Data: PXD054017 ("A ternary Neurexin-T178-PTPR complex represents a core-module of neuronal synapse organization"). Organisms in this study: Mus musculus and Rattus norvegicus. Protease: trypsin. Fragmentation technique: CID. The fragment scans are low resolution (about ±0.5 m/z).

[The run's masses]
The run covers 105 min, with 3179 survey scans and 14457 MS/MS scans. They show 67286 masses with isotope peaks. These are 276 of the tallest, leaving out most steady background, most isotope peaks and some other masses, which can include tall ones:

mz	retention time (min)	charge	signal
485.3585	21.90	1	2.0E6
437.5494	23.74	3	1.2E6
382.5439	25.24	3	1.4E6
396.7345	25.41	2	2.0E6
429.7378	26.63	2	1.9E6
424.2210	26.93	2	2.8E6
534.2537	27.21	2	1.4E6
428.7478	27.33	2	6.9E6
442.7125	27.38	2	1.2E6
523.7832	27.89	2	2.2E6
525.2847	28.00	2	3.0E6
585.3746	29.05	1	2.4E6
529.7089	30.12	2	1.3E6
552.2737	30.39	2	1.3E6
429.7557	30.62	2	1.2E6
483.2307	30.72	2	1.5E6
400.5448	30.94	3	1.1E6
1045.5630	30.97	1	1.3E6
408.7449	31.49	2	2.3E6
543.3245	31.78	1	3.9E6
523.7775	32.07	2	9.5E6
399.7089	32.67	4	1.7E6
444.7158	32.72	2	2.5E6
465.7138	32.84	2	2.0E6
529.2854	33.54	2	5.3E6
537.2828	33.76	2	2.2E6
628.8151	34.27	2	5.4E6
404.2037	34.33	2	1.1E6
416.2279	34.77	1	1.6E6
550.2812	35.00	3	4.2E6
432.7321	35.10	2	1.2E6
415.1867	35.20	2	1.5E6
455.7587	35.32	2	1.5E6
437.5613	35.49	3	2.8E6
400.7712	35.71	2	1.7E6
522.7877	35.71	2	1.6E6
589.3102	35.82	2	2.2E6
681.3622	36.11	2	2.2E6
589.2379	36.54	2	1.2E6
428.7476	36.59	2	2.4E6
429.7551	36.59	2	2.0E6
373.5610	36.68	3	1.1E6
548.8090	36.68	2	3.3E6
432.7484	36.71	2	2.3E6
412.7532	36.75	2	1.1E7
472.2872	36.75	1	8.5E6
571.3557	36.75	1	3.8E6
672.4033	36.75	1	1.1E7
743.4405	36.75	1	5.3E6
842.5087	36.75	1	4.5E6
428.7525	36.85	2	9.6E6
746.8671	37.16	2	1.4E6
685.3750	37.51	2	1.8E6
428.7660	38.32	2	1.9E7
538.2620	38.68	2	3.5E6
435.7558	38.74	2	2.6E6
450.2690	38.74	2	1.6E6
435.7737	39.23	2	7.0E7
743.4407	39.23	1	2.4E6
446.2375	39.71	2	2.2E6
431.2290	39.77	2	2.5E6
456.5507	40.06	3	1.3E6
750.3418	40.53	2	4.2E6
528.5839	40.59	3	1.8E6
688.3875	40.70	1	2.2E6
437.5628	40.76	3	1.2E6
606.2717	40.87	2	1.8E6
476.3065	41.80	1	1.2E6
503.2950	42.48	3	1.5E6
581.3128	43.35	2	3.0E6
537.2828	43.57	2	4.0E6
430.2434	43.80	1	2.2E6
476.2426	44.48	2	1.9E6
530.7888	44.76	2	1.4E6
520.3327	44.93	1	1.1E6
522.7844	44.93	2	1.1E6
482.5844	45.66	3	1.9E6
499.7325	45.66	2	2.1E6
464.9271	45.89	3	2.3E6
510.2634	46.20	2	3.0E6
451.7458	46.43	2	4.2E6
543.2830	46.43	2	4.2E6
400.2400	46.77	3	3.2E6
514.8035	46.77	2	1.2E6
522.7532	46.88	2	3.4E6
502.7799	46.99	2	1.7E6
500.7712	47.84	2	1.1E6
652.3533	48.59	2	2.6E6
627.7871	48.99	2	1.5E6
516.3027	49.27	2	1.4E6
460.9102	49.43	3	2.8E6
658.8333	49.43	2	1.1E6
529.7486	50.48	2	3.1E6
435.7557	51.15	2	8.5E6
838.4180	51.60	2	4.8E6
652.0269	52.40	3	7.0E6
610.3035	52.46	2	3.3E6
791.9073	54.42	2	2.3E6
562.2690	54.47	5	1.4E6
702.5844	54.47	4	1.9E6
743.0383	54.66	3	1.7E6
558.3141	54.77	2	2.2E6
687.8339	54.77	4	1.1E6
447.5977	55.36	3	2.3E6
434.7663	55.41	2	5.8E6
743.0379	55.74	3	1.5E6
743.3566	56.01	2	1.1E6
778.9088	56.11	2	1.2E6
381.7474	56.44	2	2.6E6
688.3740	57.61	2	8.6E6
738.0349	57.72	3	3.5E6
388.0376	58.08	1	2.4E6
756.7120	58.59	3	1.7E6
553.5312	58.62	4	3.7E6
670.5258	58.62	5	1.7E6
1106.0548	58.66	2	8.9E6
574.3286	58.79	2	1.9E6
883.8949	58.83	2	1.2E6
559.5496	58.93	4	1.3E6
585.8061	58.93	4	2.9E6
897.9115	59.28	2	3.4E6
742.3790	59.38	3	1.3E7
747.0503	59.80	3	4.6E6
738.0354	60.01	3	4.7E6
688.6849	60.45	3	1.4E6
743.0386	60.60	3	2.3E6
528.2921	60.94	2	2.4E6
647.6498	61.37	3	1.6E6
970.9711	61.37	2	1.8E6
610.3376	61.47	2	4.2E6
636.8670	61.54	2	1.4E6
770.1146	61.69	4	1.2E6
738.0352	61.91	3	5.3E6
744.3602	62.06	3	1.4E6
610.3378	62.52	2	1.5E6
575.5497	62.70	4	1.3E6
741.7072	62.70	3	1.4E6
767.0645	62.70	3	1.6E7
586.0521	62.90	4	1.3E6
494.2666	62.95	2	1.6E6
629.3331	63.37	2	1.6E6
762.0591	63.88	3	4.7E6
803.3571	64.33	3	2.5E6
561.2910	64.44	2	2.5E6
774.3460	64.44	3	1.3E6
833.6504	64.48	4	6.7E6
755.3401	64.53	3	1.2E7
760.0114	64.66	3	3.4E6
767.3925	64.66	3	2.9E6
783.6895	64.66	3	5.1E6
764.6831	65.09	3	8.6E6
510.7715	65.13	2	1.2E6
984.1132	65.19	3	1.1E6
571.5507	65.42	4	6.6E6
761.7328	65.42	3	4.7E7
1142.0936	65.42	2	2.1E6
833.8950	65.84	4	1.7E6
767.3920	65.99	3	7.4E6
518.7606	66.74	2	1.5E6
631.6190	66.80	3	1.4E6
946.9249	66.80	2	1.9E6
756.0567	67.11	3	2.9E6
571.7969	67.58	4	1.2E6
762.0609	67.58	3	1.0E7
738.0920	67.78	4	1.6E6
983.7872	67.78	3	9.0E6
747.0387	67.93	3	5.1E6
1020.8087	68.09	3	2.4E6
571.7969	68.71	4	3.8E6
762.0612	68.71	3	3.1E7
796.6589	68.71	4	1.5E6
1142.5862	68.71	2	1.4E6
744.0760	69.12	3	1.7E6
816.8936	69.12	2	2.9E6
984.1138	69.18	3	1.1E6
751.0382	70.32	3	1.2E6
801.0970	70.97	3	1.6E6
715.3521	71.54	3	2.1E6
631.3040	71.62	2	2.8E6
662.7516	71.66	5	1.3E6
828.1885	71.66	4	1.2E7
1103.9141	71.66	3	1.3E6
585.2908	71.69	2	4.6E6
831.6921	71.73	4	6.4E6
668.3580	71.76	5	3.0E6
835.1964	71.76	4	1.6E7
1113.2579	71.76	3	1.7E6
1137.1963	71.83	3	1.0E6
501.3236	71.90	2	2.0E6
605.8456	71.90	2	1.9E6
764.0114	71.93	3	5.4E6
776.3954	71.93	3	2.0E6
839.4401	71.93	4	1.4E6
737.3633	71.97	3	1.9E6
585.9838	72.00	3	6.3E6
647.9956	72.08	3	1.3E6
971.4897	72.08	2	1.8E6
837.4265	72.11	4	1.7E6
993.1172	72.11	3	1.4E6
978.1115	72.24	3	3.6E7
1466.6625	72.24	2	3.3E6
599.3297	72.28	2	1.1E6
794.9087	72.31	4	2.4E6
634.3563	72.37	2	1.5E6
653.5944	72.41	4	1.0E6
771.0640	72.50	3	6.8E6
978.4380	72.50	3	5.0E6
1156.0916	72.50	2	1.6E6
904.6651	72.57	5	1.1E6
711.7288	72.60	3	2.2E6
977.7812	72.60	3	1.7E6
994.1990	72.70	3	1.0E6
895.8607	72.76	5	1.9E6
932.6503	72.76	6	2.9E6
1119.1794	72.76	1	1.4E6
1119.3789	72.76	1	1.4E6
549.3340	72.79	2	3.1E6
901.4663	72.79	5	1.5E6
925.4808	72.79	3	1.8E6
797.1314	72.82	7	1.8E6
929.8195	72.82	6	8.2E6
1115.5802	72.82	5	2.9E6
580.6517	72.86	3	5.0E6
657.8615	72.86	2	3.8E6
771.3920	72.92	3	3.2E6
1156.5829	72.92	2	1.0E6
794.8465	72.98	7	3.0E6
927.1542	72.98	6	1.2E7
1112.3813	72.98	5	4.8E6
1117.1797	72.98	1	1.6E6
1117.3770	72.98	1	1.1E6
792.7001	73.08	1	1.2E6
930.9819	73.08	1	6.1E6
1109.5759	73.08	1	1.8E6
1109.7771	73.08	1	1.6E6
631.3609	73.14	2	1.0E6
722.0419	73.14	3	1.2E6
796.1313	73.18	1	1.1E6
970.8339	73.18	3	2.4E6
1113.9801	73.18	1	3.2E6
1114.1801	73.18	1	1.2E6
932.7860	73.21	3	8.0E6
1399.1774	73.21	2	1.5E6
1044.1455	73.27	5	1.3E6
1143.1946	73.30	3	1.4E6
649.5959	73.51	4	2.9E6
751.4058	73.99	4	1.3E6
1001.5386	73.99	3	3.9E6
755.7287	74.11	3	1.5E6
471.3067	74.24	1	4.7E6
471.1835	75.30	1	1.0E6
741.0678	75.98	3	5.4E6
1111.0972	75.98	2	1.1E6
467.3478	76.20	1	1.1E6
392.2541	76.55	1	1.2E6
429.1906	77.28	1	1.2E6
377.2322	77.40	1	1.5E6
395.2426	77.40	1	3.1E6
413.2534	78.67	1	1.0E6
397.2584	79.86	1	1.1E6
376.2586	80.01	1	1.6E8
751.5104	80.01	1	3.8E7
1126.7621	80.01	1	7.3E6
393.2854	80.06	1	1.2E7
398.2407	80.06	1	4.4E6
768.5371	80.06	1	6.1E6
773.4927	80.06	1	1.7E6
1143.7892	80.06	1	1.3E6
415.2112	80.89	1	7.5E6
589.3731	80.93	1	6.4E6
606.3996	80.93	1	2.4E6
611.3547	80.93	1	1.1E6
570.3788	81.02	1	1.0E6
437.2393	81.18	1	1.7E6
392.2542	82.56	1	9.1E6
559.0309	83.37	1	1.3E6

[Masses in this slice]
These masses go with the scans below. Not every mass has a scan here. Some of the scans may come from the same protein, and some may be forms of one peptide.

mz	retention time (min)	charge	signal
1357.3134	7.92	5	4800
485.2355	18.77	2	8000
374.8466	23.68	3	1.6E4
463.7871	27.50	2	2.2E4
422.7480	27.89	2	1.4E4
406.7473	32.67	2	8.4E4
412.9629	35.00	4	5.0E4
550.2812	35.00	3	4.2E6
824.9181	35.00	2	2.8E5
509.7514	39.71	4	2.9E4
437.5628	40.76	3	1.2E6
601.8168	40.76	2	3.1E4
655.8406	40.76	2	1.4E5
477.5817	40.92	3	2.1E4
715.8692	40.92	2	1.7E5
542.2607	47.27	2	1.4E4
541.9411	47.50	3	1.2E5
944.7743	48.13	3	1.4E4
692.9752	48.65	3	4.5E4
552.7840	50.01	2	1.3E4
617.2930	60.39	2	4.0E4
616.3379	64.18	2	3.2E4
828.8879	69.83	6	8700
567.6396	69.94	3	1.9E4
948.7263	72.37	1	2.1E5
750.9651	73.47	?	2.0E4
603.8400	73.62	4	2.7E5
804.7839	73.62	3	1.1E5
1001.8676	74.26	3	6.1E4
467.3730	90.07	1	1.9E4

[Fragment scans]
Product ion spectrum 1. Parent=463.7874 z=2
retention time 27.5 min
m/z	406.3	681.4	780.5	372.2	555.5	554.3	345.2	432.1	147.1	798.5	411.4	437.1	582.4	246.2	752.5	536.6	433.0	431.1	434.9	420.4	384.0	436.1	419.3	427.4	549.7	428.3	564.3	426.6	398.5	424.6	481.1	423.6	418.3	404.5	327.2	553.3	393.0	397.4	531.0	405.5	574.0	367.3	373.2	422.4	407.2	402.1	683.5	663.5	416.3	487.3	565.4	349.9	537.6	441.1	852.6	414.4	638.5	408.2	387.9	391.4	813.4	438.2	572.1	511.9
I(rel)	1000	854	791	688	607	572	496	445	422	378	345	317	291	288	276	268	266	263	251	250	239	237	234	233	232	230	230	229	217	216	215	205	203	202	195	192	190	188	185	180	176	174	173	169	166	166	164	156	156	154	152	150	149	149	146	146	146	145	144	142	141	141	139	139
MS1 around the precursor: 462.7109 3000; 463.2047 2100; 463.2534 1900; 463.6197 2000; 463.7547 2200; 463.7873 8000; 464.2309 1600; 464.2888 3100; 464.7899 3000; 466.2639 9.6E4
Interpreted peaks: -
Likeliest peptide: no confident match

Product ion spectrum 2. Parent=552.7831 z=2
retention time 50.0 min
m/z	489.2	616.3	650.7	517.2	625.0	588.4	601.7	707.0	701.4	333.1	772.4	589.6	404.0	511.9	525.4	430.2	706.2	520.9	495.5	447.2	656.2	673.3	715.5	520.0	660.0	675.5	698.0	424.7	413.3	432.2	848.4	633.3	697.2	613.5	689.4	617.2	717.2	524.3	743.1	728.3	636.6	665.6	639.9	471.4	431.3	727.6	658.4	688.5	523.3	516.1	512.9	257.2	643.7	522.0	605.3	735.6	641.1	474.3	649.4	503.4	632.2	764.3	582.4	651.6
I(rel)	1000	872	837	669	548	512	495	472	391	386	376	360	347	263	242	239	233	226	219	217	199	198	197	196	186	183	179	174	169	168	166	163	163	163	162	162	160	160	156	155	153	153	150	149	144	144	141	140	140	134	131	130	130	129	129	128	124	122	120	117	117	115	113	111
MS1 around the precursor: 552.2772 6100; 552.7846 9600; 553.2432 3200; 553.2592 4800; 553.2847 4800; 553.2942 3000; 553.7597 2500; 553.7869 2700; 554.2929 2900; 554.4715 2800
Interpreted peaks: y3 +GEK (333.1), y4 +V (432.2), y5 +G (489.2), y6 +V (588.4), y7 +I (701.4), y8 +M(+15.99) (848.4), y8 2+ (424.7), y9 2+ +V (474.3), b2 +(+27.99)-EV (257.2), b3 +M(+15.99) (404.0), b4 +I (517.2), b5 +V (616.3), b6 +G (673.3), b7 +V (772.4), b5 M+1 (617.2)
Likeliest peptide: (+27.99)-EVM(+15.99)IVGVGEK
ID confidence: highly likely, 90%

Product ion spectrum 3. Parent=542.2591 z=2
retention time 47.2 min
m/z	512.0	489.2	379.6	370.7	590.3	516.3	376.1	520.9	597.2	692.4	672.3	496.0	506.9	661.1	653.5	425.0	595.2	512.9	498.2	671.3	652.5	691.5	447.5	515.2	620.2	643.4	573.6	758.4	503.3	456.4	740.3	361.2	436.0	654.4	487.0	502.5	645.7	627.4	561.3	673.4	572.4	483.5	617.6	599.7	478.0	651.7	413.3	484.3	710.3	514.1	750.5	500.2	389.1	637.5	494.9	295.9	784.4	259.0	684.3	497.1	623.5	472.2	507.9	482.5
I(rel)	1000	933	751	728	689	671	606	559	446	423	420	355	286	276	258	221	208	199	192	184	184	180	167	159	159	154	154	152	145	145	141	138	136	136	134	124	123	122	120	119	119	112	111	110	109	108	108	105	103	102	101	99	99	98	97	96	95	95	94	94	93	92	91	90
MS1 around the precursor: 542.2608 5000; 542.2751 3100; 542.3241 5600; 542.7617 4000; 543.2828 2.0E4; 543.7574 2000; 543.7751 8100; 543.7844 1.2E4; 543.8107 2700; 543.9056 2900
Interpreted peaks: -
Likeliest peptide: no confident match

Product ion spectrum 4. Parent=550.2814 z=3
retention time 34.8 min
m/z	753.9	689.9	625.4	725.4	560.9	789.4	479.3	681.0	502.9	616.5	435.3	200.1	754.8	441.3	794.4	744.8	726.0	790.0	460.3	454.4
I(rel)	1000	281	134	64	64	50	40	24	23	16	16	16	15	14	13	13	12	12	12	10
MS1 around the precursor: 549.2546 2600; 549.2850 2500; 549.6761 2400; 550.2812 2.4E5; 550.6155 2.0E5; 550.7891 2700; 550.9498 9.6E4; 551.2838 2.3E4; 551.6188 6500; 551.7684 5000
Interpreted peaks: y8 2+ (479.3), y9 2+ +Y (560.9), y10 2+ +E (625.4), y11 2+ +E (689.9), y12 2+ +A (725.4), y13 2+ +G (753.9), y13 3+ (502.9), y14 2+ +A (789.4), y11-H2O 2+ (681.0)
Likeliest peptide: AAGAEEYAQQEVVKR
ID confidence: almost certain, 99%

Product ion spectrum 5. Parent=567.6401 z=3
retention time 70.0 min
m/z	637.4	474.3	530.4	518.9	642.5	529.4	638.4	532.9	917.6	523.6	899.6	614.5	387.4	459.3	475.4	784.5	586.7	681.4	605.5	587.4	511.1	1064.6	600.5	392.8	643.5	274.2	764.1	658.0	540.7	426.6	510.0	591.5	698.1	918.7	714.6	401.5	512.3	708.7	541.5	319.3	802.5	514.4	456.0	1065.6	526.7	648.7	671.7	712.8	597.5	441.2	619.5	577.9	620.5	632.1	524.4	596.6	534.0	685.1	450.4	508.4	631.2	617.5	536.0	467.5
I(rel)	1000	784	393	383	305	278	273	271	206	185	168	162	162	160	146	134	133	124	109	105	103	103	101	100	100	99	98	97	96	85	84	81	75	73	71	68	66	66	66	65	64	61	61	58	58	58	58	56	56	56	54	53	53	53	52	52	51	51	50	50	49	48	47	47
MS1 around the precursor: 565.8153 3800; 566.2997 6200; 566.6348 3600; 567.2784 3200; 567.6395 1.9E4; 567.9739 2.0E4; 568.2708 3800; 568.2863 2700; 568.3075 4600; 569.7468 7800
Interpreted peaks: y2 +VR (274.2), y3 +L (387.4), y4 +S (474.3), y5 +Y (637.4), y5 2+ (319.3), y6 +F (784.5), y7 +D (899.6), y8 2+ +C(+57.02) (530.4), y9 2+ +I (586.7), b5 (529.4), b6 +I (642.5), b7 +C(+57.02) (802.5), b8 +D (917.6), b8 2+ (459.3), b9 +F (1064.6), b9 2+ (532.9), b11 2+ +YS (658.0), b12 2+ +L (714.6), b13 2+ +V (764.1), y5-H2O (619.5), y9-H2O 2+ (577.9), b10-H2O 2+ (605.5), y6 2+ or b7-H2O 2+ (392.8), b10 2+ or a6 (614.5), y4 M+1 (475.4), y5 M+1 (638.4), b6 M+1 (643.5), b8 M+1 (918.7), b9 M+1 (1065.6)
Likeliest peptide: KSITVIC(+57.02)DFYSLVR
ID confidence: almost certain, 99%

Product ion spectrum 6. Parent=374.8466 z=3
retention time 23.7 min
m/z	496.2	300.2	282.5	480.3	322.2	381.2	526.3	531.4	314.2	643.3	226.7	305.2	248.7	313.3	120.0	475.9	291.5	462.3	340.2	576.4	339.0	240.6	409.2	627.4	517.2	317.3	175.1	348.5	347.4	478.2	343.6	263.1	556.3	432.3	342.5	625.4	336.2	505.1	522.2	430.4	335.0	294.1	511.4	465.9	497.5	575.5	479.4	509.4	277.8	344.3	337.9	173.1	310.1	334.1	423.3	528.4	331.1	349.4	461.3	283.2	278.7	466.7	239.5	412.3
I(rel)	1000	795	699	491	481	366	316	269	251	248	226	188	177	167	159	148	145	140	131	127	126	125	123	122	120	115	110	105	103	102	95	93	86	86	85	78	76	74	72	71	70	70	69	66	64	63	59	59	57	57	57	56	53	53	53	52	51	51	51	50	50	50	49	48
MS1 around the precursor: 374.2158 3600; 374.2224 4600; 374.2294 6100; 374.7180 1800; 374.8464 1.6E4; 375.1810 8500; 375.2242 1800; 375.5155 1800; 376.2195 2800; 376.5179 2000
Interpreted peaks: y2 +M(+15.99)K (294.1), y3 +S (381.2), y4 +D (496.2), y4 2+ (248.7), y5 +F (643.3), y5 2+ (322.2), y8 2+ +HVA (475.9), y9 2+ +T (526.3), b2 +AT (173.1), b3 +H (310.1), b4 +V (409.2), b5 +A (480.3), b5 2+ (240.6), b6 +F (627.4), b6 2+ (314.2), y4-H2O (478.2), b5-H2O (462.3), b6-H2O 2+ (305.2), immonium F (120.0)
Likeliest peptide: ATHVAFDSM(+15.99)K
ID confidence: almost certain, 99%

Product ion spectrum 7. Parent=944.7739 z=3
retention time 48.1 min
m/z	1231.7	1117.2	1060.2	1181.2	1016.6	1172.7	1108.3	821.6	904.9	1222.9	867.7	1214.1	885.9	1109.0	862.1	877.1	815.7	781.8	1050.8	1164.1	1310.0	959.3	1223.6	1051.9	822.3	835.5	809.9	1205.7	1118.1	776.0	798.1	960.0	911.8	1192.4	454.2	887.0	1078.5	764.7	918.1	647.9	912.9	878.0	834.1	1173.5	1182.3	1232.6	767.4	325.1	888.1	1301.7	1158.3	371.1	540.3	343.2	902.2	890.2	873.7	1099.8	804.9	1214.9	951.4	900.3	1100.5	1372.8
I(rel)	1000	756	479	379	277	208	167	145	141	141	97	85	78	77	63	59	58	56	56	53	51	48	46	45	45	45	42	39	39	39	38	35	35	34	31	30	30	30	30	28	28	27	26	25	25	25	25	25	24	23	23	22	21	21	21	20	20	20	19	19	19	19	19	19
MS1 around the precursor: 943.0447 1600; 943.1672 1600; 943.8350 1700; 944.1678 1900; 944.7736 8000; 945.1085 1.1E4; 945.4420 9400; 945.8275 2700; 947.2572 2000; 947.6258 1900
Interpreted peaks: y7 (873.7), y13 2+ (809.9), y18 2+ (1060.2), y19 2+ +N (1117.2), b11 (1301.7), y8-NH3 (1016.6), y19-H2O 2+ (1108.3), y20-H2O 2+ (1172.7)
Likeliest peptide: YM(+15.99)C(+57.02)ENQATISSK(+27.99)LQTC(+57.02)C(+57.02)DKPLLK
ID confidence: less likely, 35%
Other possibilities: YM(+15.99)C(+57.02)ENQATISSKLQT(+27.99)C(+57.02)C(+57.02)DKPLLK - less likely, 25%; YM(+15.99)C(+57.02)ENQATISS(+27.99)KLQTC(+57.02)C(+57.02)DKPLLK - less likely, 20%

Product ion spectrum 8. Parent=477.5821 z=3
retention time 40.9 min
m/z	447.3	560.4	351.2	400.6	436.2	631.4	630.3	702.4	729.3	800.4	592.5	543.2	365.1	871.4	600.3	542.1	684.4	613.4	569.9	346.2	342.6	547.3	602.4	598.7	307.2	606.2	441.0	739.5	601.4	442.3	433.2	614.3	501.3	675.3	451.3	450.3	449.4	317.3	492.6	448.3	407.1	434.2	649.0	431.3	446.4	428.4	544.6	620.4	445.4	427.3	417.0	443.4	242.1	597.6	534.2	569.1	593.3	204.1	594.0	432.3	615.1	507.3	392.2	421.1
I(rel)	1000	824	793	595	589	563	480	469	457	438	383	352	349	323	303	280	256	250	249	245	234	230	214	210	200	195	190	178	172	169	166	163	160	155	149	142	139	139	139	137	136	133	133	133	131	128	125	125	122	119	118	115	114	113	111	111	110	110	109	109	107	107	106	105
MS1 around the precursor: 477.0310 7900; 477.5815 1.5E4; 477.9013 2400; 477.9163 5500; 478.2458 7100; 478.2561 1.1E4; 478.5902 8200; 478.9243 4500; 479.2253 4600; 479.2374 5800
Interpreted peaks: y2 +GK (204.1), y4 +AA (346.2), y5 +T (447.3), y6 +L (560.4), y7 +A (631.4), y8 +A (702.4), b5 (630.3), b6 +V (729.3), b6 2+ (365.1), b7 +A (800.4), b7 2+ (400.6), b8 +A (871.4), b8 2+ (436.2), b10 2+ +LT (543.2), b8-H2O 2+ (427.3), b11-H2O 2+ (569.9), y5 M+1 (448.3)
Likeliest peptide: (-17.03)-QM(+15.99)KNEVAALTAAGK
ID confidence: almost certain, 99%

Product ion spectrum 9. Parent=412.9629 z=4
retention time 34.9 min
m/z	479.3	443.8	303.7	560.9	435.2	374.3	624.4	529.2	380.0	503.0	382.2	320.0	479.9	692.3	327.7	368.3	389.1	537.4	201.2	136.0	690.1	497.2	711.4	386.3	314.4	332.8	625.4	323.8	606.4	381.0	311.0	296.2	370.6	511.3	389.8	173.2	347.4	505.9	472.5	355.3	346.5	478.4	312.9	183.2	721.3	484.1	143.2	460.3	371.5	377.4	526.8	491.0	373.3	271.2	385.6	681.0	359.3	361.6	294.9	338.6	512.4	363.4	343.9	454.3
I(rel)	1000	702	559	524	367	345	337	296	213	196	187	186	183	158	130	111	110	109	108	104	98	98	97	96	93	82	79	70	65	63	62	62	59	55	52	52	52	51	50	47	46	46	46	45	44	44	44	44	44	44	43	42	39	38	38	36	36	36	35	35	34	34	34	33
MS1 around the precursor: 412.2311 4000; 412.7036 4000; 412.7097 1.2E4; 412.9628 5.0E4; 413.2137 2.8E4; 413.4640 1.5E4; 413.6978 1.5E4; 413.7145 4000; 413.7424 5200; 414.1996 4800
Same neutral mass as scan 4, in a different charge state and at about the same time. The peaks in common include that scan's y8 2+, y9 2+, y11 2+ and y13 3+.
Interpreted peaks: y6 2+ (380.0), y7 2+ +Q (443.8), y8 2+ +A (479.3), y8 3+ (320.0), y9 2+ +Y (560.9), y9 3+ (374.3), y11 2+ +EE (690.1), y13 3+ +GA (503.0), b2 +AA (143.2), b4 +GA (271.2), b6 +EE (529.2), b7 +Y (692.3), b12 2+ (624.4), b6-H2O (511.3), b8 2+ or b5-H2O (382.2), immonium Y (136.0)
Likeliest peptide: AAGAEEYAQQEVVKR
ID confidence: almost certain, 99%

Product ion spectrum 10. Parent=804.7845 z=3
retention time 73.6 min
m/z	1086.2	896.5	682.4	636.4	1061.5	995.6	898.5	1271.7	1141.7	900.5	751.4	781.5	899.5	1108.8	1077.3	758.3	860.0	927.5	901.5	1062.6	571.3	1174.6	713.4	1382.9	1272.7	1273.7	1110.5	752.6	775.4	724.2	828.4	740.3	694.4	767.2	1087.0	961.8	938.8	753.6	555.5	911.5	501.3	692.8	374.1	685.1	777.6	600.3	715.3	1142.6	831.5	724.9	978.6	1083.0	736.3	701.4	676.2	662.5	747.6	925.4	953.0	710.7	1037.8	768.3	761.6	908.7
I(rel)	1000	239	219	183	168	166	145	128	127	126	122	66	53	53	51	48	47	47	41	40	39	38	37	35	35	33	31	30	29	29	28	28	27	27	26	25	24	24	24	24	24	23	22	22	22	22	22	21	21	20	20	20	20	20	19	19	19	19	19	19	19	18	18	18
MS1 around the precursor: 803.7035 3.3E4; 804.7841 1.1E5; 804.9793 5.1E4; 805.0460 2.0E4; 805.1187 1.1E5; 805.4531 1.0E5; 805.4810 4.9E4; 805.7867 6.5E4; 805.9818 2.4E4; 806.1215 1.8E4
Interpreted peaks: y5 (694.4), y6 +G (751.4), y7 +F (898.5), y8 +Y (1061.5), y9 +L (1174.6), y10 +P (1271.7), y10 2+ (636.4), y11 2+ +L (692.8), y18 2+ (1086.2), b10 (1141.7), b10 2+ (571.3), b14 2+ (831.5), b15 2+ +G (860.0), y6 M+1 (752.6), y7 M+1 (899.5), y8 M+1 (1062.6), b10 M+1 (1142.6), y10 M+1 (1272.7)
Likeliest peptide: LKPGLEKDFLPLYFGWFLTK
ID confidence: almost certain, 99%

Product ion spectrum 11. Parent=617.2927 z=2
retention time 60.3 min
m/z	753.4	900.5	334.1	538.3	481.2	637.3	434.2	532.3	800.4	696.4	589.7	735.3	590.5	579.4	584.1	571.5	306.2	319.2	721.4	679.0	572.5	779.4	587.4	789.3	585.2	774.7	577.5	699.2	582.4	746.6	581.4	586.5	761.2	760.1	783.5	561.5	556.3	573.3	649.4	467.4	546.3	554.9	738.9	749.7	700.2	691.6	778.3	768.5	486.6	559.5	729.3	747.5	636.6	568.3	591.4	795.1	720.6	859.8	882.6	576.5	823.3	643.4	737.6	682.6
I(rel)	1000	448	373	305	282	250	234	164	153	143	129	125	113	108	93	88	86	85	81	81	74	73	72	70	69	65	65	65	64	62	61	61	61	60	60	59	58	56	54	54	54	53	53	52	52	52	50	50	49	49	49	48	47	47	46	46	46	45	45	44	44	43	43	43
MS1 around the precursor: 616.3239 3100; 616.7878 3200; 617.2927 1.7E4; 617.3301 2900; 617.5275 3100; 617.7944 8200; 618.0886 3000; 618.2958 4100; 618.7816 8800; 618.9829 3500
Interpreted peaks: y3 +TAK (319.2), y4 +D (434.2), y6 +VY (696.4), y7 +G (753.4), y8 +F (900.5), y9 2+ +Y (532.3), b3 +(+27.99)-AAY (334.1), b4 +F (481.2), b5 +G (538.3), b6 +V (637.3), b7 +Y (800.4), y7-H2O (735.3), a3 (306.2)
Likeliest peptide: (+27.99)-AAYFGVYDTAK
ID confidence: highly likely, 90%

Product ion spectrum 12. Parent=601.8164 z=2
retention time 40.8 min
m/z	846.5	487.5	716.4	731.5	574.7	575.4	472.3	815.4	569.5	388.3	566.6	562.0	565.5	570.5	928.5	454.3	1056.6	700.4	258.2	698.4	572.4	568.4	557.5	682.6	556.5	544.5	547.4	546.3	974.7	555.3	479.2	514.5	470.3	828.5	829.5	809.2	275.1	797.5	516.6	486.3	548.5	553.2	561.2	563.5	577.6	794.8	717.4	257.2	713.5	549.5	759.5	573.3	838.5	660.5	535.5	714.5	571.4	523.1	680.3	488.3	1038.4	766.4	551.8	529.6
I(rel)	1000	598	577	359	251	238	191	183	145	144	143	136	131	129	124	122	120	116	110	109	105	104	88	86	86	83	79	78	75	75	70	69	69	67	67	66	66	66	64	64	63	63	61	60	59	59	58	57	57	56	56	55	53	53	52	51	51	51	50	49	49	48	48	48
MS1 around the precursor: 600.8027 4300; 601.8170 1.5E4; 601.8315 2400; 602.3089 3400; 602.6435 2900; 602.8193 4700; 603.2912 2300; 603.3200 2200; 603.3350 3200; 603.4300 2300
Interpreted peaks: -
Likeliest peptide: no peptide assigned

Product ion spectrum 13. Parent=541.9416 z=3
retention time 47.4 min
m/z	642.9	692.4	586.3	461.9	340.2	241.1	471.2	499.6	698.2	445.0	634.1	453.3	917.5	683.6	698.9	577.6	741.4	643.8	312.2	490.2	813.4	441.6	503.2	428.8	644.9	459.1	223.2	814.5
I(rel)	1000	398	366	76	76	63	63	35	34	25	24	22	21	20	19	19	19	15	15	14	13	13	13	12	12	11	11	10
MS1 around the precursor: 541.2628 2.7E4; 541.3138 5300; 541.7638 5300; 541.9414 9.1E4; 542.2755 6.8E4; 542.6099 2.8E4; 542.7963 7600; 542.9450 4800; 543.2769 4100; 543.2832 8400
Interpreted peaks: y7 2+ (471.2), y9 2+ +DD (586.3), y10 2+ +L (642.9), y11 2+ +V (692.4), y11 3+ (461.9), y12 3+ +L (499.6), b2 +(+27.99)-VL (241.1), b3 +V (340.2), b4 +L (453.3)
Likeliest peptide: (+27.99)-VLVLDDTNHERER
ID confidence: less likely, 35%

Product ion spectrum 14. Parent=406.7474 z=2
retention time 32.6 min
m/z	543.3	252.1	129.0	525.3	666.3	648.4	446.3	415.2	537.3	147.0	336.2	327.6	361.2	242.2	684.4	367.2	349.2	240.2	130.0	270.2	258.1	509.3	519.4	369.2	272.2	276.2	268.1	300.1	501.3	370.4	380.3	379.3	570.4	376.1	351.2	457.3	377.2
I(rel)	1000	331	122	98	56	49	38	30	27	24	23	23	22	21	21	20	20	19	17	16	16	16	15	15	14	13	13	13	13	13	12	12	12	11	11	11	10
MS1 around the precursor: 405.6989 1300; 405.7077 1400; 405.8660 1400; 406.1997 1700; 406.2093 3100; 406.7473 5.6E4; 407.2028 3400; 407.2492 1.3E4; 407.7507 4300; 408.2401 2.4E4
Interpreted peaks: y1 +K (147.0), y4 +GLE (446.3), y5 +P (543.3), y6 2+ +K (336.2), b3 +(+27.99)-LKP (367.2), b5 +GL (537.3), b6 +E (666.3), y1-H2O (129.0), y5-H2O (525.3), b2-H2O (252.1), b3-H2O (349.2), b6-H2O (648.4), a2 (242.2)
Likeliest peptide: (+27.99)-LKPGLEK
ID confidence: highly likely, 90%

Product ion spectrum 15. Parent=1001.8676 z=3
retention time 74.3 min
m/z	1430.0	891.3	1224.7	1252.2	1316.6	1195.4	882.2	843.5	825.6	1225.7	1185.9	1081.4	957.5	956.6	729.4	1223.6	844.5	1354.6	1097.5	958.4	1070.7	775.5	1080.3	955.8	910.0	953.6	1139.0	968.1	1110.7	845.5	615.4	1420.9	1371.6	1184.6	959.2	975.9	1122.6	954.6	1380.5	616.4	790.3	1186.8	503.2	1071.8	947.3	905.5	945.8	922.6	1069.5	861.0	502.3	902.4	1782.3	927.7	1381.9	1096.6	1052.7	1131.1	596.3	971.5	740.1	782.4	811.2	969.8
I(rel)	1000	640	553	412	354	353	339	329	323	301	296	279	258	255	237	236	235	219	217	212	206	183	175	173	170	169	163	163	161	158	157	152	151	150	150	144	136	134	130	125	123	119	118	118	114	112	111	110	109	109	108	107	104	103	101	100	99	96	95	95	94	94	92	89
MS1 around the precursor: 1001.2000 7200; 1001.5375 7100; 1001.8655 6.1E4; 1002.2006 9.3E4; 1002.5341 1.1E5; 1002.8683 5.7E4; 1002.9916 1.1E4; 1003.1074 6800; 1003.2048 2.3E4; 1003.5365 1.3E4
Interpreted peaks: -
Likeliest peptide: none found

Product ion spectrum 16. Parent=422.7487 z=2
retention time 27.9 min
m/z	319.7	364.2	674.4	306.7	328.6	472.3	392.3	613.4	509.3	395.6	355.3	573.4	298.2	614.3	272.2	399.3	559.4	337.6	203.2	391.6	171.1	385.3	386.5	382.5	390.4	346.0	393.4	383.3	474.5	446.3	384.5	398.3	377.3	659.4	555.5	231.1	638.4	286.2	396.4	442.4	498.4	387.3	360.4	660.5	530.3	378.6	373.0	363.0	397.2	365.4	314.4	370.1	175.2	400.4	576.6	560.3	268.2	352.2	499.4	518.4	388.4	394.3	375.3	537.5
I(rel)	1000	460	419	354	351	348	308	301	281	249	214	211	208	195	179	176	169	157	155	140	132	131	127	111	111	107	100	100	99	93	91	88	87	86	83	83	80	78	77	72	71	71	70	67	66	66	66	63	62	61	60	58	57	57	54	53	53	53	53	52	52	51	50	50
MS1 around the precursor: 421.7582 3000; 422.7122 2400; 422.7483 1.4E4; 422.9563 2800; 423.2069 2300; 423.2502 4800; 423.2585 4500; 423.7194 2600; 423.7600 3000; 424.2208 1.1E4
Interpreted peaks: -
Likeliest peptide: unknown

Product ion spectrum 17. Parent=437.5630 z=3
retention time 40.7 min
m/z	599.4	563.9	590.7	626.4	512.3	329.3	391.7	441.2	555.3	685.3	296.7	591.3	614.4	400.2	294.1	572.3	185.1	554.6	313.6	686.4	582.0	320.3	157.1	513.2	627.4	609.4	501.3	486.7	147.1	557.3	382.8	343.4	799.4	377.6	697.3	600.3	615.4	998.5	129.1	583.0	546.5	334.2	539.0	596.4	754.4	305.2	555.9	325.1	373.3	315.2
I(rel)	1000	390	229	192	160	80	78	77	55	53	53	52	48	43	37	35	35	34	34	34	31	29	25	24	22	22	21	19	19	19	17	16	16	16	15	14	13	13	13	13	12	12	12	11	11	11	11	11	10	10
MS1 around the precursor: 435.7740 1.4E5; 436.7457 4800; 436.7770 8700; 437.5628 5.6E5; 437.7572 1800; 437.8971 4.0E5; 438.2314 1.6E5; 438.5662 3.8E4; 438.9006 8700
Interpreted peaks: y2 +FK (294.1), y3 +F (441.2), y4 +A (512.3), y5 +N (626.4), y5 2+ (313.6), y6 +A (697.3), y7 +G (754.4), y9 +DE (998.5), y10 2+ +K (563.9), y11 2+ +A (599.4), b2 +IA (185.1), b6 (614.4), b7 +A (685.3), b8 +N (799.4), y5-NH3 (609.4), y11-H2O 2+ or y11-NH3 2+ (590.7), y4 M+1 (513.2), b6 M+1 (615.4), y5 M+1 (627.4)
Likeliest peptide: IAKDEGANAFFK
ID confidence: almost certain, 99%

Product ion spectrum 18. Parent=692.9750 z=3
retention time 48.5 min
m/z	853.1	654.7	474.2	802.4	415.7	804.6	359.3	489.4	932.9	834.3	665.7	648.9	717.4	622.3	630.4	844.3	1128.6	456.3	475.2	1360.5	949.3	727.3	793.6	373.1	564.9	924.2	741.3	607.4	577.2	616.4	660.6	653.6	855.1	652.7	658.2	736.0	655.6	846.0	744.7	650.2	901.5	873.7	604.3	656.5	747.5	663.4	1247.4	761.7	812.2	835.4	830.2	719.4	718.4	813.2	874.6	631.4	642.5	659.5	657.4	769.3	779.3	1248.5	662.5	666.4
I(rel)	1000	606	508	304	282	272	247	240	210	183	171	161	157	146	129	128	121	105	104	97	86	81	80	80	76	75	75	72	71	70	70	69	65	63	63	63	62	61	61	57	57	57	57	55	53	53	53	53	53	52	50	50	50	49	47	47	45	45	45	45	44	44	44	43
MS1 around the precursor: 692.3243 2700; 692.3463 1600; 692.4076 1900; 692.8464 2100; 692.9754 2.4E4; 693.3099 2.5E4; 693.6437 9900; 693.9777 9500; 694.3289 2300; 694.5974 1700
Interpreted peaks: y4 (474.2), y5 +R (630.4), y6 +S (717.4), y7 2+ +L (415.7), y8 2+ +F (489.4), y9 +C(+47.98) (1128.6), y9 2+ (564.9), y12 2+ +QVD (736.0), y13 2+ +H (804.6), y14 2+ +P (853.1), y15 2+ +C(+57.02) (932.9), y16 3+ +P (654.7), b3 +DPC(+57.02) (373.1), b5 +PH (607.4), b7 +QV (834.3), b8 +D (949.3), b10 +C(+47.98)F (1247.4), b11 +L (1360.5), b13 2+ +SR (802.4), b15 2+ +PT (901.5), y10 2+ or y15 3+ (622.3), y12-NH3 2+ or y12-H2O 2+ (727.3), b13-H2O 2+ or b13-NH3 2+ (793.6), y5 M+1 (631.4), y6 M+1 (718.4), b7 M+1 (835.4), b10 M+1 (1248.5)
Likeliest peptide: DPC(+57.02)PHQVDC(+47.98)FLSRPTEK
ID confidence: highly likely, 90%

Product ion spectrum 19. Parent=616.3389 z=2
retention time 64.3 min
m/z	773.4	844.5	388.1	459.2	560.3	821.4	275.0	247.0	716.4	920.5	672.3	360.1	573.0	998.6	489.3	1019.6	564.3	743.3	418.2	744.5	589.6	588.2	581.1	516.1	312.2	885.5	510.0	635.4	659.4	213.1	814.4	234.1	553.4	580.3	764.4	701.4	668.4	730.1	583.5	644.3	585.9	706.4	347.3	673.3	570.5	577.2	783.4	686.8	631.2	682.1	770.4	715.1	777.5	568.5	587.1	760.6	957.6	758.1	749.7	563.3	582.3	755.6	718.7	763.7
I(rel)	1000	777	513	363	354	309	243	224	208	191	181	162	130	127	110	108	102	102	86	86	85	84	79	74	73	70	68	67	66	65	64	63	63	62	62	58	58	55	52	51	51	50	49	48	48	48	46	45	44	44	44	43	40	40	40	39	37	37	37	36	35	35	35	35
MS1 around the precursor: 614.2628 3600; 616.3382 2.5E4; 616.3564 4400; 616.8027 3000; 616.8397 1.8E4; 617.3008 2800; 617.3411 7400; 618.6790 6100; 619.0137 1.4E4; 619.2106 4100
Interpreted peaks: y6 (716.4), y7 +K (844.5), y8 +L (957.6), b2 +(+27.99)-MD (275.0), b3 +L (388.1), b4 +K (516.1), b5 +D (631.2), a2 (247.0), a3 (360.1)
Likeliest peptide: (+27.99)-MDLKDINVKK
ID confidence: more likely than not, 65%

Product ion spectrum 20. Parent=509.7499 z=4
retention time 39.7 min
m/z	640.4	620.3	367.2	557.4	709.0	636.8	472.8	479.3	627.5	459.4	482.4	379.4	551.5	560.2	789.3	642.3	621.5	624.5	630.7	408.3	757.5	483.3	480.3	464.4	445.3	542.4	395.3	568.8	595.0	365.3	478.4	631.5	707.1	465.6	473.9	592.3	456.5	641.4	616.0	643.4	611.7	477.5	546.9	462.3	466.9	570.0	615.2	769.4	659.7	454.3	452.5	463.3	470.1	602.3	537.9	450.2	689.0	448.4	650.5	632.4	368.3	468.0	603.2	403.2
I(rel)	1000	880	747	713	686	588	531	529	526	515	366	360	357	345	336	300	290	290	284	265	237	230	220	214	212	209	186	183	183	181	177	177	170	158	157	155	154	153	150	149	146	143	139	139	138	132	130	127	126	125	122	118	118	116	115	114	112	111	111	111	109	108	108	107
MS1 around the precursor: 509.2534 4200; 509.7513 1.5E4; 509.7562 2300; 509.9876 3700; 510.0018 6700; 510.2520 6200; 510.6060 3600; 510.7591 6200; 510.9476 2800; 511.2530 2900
Interpreted peaks: y3 +YGK (367.2), y4 +D (482.4), y5 +C(+57.02) (642.3), y6 +F (789.3), y10 2+ (640.4), y11 2+ +H (709.0), y16 3+ (627.5), b4 (408.3), b6 +VL (620.3), b7 +H (757.5), b7 2+ (379.4), b8 2+ +C(+57.02) (459.4), b11 2+ +TTK (624.5), b14 3+ +FC(+57.02)D (557.4), y9 2+ or b10 2+ (560.2), y3 M+1 (368.3), b6 M+1 (621.5), y5 M+1 (643.4)
Likeliest peptide: RPPGVLHC(+57.02)TTKFC(+57.02)DYGK
ID confidence: almost certain, 99%

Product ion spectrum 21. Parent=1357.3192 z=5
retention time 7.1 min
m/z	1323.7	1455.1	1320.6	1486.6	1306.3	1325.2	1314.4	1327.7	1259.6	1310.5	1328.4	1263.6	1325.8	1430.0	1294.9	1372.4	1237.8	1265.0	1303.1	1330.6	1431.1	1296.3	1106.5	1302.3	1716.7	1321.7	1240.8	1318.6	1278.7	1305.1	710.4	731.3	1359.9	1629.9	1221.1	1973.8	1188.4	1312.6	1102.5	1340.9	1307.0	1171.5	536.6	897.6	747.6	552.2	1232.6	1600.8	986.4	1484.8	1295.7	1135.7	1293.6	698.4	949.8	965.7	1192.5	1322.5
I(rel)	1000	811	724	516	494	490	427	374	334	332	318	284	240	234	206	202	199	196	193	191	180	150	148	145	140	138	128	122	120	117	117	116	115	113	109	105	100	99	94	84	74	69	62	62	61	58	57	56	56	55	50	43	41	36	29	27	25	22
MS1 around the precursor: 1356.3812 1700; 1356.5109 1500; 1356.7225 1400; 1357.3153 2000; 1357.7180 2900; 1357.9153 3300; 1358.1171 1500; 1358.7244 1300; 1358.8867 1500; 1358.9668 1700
Interpreted peaks: -
Likeliest peptide: no reliable match

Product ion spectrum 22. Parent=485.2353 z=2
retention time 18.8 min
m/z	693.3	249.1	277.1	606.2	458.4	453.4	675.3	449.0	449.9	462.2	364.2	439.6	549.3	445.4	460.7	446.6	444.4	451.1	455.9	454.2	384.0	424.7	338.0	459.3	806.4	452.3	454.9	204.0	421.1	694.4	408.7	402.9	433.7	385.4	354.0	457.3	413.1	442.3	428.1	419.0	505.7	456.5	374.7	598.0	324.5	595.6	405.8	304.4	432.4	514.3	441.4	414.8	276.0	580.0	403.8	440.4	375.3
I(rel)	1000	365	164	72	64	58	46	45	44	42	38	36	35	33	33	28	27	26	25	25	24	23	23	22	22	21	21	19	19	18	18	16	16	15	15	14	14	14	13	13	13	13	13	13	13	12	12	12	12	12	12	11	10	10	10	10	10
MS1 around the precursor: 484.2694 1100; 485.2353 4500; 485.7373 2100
Interpreted peaks: y4 (462.2), y5 +S (549.3), y6 +G (606.2), y7 +S (693.3), y8 +I (806.4), b2 +YI (277.1), b3 +S (364.2), y7-H2O (675.3), a2 (249.1), y7 M+1 (694.4)
Likeliest peptide: YISGSSAER
ID confidence: almost certain, 99%

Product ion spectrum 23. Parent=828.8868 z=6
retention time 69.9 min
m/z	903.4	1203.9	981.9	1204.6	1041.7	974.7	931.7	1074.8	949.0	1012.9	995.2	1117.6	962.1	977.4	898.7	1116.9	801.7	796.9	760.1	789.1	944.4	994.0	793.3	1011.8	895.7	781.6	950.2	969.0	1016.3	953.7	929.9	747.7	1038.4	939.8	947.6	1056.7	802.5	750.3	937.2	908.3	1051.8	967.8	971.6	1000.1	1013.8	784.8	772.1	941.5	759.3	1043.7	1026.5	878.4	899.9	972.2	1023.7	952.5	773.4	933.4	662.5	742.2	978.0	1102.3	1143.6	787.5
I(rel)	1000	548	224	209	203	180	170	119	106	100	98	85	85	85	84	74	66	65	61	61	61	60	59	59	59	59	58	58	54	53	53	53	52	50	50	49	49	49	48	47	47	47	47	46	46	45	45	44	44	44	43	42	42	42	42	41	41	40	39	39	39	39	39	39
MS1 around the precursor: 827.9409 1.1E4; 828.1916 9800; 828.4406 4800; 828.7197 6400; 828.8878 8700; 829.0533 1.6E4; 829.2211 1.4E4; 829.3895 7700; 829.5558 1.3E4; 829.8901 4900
Interpreted peaks: -
Likeliest peptide: unassigned

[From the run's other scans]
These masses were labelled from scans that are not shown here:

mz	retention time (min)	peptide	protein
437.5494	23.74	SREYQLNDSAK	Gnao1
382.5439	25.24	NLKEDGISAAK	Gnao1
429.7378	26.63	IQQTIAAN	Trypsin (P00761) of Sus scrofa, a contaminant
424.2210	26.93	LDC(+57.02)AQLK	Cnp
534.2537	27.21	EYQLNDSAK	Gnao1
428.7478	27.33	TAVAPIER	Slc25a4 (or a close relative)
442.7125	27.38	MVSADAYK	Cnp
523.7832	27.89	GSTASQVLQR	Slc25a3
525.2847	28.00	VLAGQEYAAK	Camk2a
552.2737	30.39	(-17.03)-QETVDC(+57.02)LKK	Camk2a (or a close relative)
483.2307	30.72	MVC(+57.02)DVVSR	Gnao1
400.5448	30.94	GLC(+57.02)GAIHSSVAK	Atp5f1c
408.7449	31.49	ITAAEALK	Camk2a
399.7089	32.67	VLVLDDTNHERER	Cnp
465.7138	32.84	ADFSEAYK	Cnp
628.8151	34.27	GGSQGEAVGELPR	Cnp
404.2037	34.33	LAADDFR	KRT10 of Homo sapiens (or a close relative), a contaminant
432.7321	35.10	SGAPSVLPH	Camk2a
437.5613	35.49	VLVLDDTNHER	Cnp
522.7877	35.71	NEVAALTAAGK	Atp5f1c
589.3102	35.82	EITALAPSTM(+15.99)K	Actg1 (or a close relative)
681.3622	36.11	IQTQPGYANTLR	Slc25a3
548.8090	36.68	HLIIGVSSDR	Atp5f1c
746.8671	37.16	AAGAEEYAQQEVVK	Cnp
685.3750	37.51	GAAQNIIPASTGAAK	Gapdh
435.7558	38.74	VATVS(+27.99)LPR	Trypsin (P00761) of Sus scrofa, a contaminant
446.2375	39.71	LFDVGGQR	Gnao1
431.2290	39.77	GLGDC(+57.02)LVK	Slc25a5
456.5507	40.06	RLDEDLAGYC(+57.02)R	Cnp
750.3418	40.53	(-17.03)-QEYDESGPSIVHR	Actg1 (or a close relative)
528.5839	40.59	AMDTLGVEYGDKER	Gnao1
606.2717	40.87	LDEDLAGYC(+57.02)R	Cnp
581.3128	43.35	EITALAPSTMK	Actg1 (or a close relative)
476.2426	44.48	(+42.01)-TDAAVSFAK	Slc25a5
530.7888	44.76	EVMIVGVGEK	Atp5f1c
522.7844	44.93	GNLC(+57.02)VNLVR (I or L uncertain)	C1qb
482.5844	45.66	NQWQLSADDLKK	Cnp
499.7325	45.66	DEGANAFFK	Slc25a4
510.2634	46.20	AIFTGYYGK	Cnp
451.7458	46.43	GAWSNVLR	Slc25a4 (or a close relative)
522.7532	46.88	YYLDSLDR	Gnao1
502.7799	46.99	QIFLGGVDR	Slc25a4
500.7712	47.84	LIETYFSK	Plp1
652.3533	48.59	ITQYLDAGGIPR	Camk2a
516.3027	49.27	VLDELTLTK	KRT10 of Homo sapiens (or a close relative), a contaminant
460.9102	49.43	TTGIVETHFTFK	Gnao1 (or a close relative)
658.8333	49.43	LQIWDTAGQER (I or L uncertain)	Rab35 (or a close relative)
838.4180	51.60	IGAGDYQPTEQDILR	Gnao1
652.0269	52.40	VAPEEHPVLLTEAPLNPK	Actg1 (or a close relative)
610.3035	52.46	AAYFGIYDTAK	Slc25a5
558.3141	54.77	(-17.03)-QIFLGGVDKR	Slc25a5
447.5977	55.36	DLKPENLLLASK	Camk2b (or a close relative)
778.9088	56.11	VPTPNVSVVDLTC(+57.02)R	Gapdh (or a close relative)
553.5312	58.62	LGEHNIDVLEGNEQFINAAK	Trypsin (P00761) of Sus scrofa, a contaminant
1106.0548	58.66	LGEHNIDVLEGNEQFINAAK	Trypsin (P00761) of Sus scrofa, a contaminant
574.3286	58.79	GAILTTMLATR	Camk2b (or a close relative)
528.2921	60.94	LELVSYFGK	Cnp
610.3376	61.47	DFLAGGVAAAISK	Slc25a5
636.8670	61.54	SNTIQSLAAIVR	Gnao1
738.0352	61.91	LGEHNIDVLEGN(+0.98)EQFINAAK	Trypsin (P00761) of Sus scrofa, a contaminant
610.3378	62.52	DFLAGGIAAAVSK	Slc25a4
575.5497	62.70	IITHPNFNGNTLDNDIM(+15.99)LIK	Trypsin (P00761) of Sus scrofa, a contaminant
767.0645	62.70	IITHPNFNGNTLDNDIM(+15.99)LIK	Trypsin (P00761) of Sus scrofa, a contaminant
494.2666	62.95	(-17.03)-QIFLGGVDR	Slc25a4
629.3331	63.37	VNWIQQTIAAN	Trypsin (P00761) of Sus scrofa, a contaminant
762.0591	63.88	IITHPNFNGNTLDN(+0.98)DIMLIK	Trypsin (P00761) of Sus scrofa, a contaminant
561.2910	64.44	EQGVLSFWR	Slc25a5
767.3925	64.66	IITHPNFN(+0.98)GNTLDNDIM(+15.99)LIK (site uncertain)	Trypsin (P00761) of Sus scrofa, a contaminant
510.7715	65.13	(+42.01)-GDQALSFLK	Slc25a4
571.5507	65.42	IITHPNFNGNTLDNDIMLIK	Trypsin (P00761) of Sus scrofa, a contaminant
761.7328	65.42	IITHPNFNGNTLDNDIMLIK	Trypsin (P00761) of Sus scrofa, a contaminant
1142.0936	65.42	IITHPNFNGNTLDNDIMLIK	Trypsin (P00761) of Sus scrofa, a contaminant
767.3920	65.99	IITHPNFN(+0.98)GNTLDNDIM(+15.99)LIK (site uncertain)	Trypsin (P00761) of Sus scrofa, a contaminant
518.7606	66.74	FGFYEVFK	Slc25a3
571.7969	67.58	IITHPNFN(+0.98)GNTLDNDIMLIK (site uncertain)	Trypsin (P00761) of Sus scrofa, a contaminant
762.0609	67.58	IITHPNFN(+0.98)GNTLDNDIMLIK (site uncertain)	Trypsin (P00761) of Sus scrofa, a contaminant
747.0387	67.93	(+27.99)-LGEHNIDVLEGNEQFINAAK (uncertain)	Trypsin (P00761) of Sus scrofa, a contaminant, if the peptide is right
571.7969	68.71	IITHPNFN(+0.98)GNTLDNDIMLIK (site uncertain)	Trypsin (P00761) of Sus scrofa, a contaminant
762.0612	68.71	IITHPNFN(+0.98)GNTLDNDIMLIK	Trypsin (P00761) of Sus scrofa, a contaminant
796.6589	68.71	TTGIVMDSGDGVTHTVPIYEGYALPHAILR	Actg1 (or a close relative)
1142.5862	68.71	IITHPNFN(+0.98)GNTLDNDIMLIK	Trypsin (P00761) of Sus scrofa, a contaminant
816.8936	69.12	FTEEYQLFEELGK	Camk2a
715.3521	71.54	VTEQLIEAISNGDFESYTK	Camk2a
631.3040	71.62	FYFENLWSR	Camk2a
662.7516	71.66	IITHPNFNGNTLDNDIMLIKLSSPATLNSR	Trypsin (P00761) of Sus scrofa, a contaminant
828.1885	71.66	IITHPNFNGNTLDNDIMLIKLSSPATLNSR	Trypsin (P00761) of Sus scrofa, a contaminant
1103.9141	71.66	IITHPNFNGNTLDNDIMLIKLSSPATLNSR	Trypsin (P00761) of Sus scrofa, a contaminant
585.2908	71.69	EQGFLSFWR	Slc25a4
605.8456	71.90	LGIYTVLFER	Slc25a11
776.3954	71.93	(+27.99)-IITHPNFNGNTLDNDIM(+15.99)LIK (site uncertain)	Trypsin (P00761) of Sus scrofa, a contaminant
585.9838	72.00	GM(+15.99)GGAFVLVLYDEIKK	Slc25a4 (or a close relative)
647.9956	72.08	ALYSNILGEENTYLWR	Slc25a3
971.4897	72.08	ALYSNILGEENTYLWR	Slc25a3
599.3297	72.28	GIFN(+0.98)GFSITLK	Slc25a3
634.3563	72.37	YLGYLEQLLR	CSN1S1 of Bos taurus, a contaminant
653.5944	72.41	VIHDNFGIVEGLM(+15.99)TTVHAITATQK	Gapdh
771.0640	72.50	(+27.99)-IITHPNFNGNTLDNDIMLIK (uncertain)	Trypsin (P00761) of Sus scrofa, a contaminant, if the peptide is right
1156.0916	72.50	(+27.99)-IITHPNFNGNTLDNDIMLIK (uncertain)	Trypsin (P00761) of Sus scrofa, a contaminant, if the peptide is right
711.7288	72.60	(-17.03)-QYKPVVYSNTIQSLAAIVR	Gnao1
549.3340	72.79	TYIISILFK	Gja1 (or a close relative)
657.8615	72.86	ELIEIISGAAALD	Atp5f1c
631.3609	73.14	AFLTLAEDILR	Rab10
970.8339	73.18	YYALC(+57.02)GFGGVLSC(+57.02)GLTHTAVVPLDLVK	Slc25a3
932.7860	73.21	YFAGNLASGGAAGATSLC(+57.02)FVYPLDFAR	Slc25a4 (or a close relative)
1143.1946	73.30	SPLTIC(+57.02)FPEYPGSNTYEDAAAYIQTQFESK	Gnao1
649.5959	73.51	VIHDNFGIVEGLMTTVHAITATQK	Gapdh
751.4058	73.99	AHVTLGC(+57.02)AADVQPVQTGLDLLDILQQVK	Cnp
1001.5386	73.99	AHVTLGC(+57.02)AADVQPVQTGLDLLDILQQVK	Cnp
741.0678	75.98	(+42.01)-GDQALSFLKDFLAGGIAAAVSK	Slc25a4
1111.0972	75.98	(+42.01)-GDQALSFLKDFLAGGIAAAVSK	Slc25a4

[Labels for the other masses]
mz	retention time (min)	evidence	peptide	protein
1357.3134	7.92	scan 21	no label	-
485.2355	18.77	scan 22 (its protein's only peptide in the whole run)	YISGSSAER	Rhbdd2 (rests on one peptide)
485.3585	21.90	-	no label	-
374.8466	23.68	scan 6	ATHVAFDSM(+15.99)K	Agpat5
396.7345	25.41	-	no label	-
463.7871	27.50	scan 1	no label	-
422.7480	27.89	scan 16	no label	-
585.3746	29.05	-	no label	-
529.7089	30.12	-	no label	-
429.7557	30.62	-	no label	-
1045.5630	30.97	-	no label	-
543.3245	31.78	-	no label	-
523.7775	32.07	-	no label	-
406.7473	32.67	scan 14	(+27.99)-LKPGLEK	Cnp
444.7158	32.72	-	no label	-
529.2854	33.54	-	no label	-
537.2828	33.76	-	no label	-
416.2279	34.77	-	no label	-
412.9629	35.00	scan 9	AAGAEEYAQQEVVKR	Cnp
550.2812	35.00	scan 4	AAGAEEYAQQEVVKR	Cnp
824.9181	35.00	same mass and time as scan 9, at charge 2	AAGAEEYAQQEVVKR	Cnp
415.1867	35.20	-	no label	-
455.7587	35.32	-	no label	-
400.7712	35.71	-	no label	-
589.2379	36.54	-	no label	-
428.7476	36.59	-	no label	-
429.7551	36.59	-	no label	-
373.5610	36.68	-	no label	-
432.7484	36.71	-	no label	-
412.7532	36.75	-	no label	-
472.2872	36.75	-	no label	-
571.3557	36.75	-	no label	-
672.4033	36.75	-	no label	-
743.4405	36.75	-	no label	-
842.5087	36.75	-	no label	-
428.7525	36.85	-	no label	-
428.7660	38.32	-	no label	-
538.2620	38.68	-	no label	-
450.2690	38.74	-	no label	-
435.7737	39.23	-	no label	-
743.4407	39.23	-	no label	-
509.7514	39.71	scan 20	RPPGVLHC(+57.02)TTKFC(+57.02)DYGK	Cnp
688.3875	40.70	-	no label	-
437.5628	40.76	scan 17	IAKDEGANAFFK	Slc25a4
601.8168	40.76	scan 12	no label	-
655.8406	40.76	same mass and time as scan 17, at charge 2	IAKDEGANAFFK	Slc25a4
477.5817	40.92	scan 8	(-17.03)-QM(+15.99)KNEVAALTAAGK	Atp5f1c
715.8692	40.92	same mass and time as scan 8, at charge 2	(-17.03)-QM(+15.99)KNEVAALTAAGK	Atp5f1c
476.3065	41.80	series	probably an ethoxylated polymer, in a series 44.026 Da apart in neutral mass	-
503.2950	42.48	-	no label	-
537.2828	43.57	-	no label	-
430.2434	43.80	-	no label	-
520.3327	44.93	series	probably an ethoxylated polymer, in a series 44.026 Da apart in neutral mass	-
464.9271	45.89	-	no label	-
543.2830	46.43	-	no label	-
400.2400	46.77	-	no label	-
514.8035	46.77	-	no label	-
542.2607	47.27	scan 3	no label	-
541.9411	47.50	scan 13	(+27.99)-VLVLDDTNHERER (only a guess)	Cnp, if the peptide is right
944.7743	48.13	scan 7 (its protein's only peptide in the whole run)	YM(+15.99)C(+57.02)ENQATISSK(+27.99)LQTC(+57.02)C(+57.02)DKPLLK (only a guess)	Alb, if the peptide is right (rests on one peptide)
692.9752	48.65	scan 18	DPC(+57.02)PHQVDC(+47.98)FLSRPTEK	Gja1
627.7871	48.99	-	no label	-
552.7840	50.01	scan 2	(+27.99)-EVM(+15.99)IVGVGEK	Atp5f1c
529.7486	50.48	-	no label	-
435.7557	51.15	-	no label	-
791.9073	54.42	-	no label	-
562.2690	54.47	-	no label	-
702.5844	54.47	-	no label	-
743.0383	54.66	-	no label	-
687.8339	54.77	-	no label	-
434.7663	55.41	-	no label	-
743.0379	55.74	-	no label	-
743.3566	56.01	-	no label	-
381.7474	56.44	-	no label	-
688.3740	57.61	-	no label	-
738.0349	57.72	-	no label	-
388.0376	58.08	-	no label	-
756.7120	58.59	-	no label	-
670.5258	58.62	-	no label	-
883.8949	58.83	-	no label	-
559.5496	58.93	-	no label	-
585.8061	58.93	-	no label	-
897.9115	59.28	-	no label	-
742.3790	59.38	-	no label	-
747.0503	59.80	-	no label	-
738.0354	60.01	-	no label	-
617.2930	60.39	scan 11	(+27.99)-AAYFGVYDTAK	Slc25a4
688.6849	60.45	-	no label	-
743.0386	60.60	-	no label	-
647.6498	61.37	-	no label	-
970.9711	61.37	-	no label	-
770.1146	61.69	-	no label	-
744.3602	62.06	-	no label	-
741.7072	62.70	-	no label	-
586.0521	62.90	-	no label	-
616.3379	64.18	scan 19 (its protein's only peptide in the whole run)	(+27.99)-MDLKDINVKK (uncertain)	Dock2, if the peptide is right (rests on one peptide)
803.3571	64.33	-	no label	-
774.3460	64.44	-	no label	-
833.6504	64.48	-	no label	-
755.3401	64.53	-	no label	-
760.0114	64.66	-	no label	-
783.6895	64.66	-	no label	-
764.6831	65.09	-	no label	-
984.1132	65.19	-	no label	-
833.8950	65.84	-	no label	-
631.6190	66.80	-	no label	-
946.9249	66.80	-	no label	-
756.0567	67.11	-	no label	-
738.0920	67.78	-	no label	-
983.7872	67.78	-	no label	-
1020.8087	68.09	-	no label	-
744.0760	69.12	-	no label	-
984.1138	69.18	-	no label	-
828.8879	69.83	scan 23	no label	-
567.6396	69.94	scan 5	KSITVIC(+57.02)DFYSLVR	Hsdl1
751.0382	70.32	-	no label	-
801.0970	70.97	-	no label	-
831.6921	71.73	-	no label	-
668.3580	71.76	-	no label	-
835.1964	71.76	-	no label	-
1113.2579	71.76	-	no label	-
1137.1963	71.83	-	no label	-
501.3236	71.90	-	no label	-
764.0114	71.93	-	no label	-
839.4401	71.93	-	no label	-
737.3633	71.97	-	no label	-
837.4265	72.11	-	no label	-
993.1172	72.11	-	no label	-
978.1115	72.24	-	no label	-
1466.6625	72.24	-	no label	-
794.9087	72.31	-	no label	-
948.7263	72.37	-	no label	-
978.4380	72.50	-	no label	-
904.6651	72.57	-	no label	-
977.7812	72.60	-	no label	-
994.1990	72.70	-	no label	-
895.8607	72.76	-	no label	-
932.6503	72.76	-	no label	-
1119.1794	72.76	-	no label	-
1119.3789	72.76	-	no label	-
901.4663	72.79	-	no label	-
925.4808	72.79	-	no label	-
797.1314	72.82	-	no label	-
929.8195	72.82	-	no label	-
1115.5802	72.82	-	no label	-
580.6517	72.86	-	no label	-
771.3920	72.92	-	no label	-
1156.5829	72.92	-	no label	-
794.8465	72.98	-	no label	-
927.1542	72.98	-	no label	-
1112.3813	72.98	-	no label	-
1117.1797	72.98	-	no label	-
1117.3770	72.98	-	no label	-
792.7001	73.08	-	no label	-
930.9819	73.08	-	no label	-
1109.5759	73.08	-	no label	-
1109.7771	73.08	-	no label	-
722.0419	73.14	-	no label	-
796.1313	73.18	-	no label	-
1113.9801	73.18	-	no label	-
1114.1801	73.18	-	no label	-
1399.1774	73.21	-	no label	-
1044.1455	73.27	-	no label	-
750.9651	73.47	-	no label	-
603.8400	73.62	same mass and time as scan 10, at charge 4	LKPGLEKDFLPLYFGWFLTK	Cnp
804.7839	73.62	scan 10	LKPGLEKDFLPLYFGWFLTK	Cnp
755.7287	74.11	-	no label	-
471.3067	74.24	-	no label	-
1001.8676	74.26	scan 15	no label	-
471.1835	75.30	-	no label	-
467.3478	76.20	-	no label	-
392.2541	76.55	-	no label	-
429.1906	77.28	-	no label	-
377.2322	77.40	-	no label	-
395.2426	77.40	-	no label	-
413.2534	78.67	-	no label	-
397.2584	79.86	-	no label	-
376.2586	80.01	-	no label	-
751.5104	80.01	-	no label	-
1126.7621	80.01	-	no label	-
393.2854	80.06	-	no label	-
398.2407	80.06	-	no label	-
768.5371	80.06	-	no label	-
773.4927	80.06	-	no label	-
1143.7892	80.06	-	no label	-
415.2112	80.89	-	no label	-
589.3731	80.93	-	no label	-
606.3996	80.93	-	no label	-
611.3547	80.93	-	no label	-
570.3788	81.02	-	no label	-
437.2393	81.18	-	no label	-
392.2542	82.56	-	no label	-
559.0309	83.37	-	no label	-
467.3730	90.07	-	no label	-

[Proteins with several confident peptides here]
- Scans 2 and 8: 2 peptides of ATP synthase F(1) complex subunit gamma, mitochondrial (Atp5f1c, Q91VR2). These scans cover residues 113-136 of its 298 residues.
- Scans 4, 9, 10, 14 and 20: 4 peptides of 2',3'-cyclic-nucleotide 3'-phosphodiesterase (Cnp, P16330). These scans cover residues 176-195 and 244-275 of its 420 residues. Scan 13 may belong here too.
- Scans 11 and 17: 2 peptides of ADP/ATP translocase 1 (Slc25a4, P48962). These scans cover residues 189-199 and 261-272 of its 298 residues.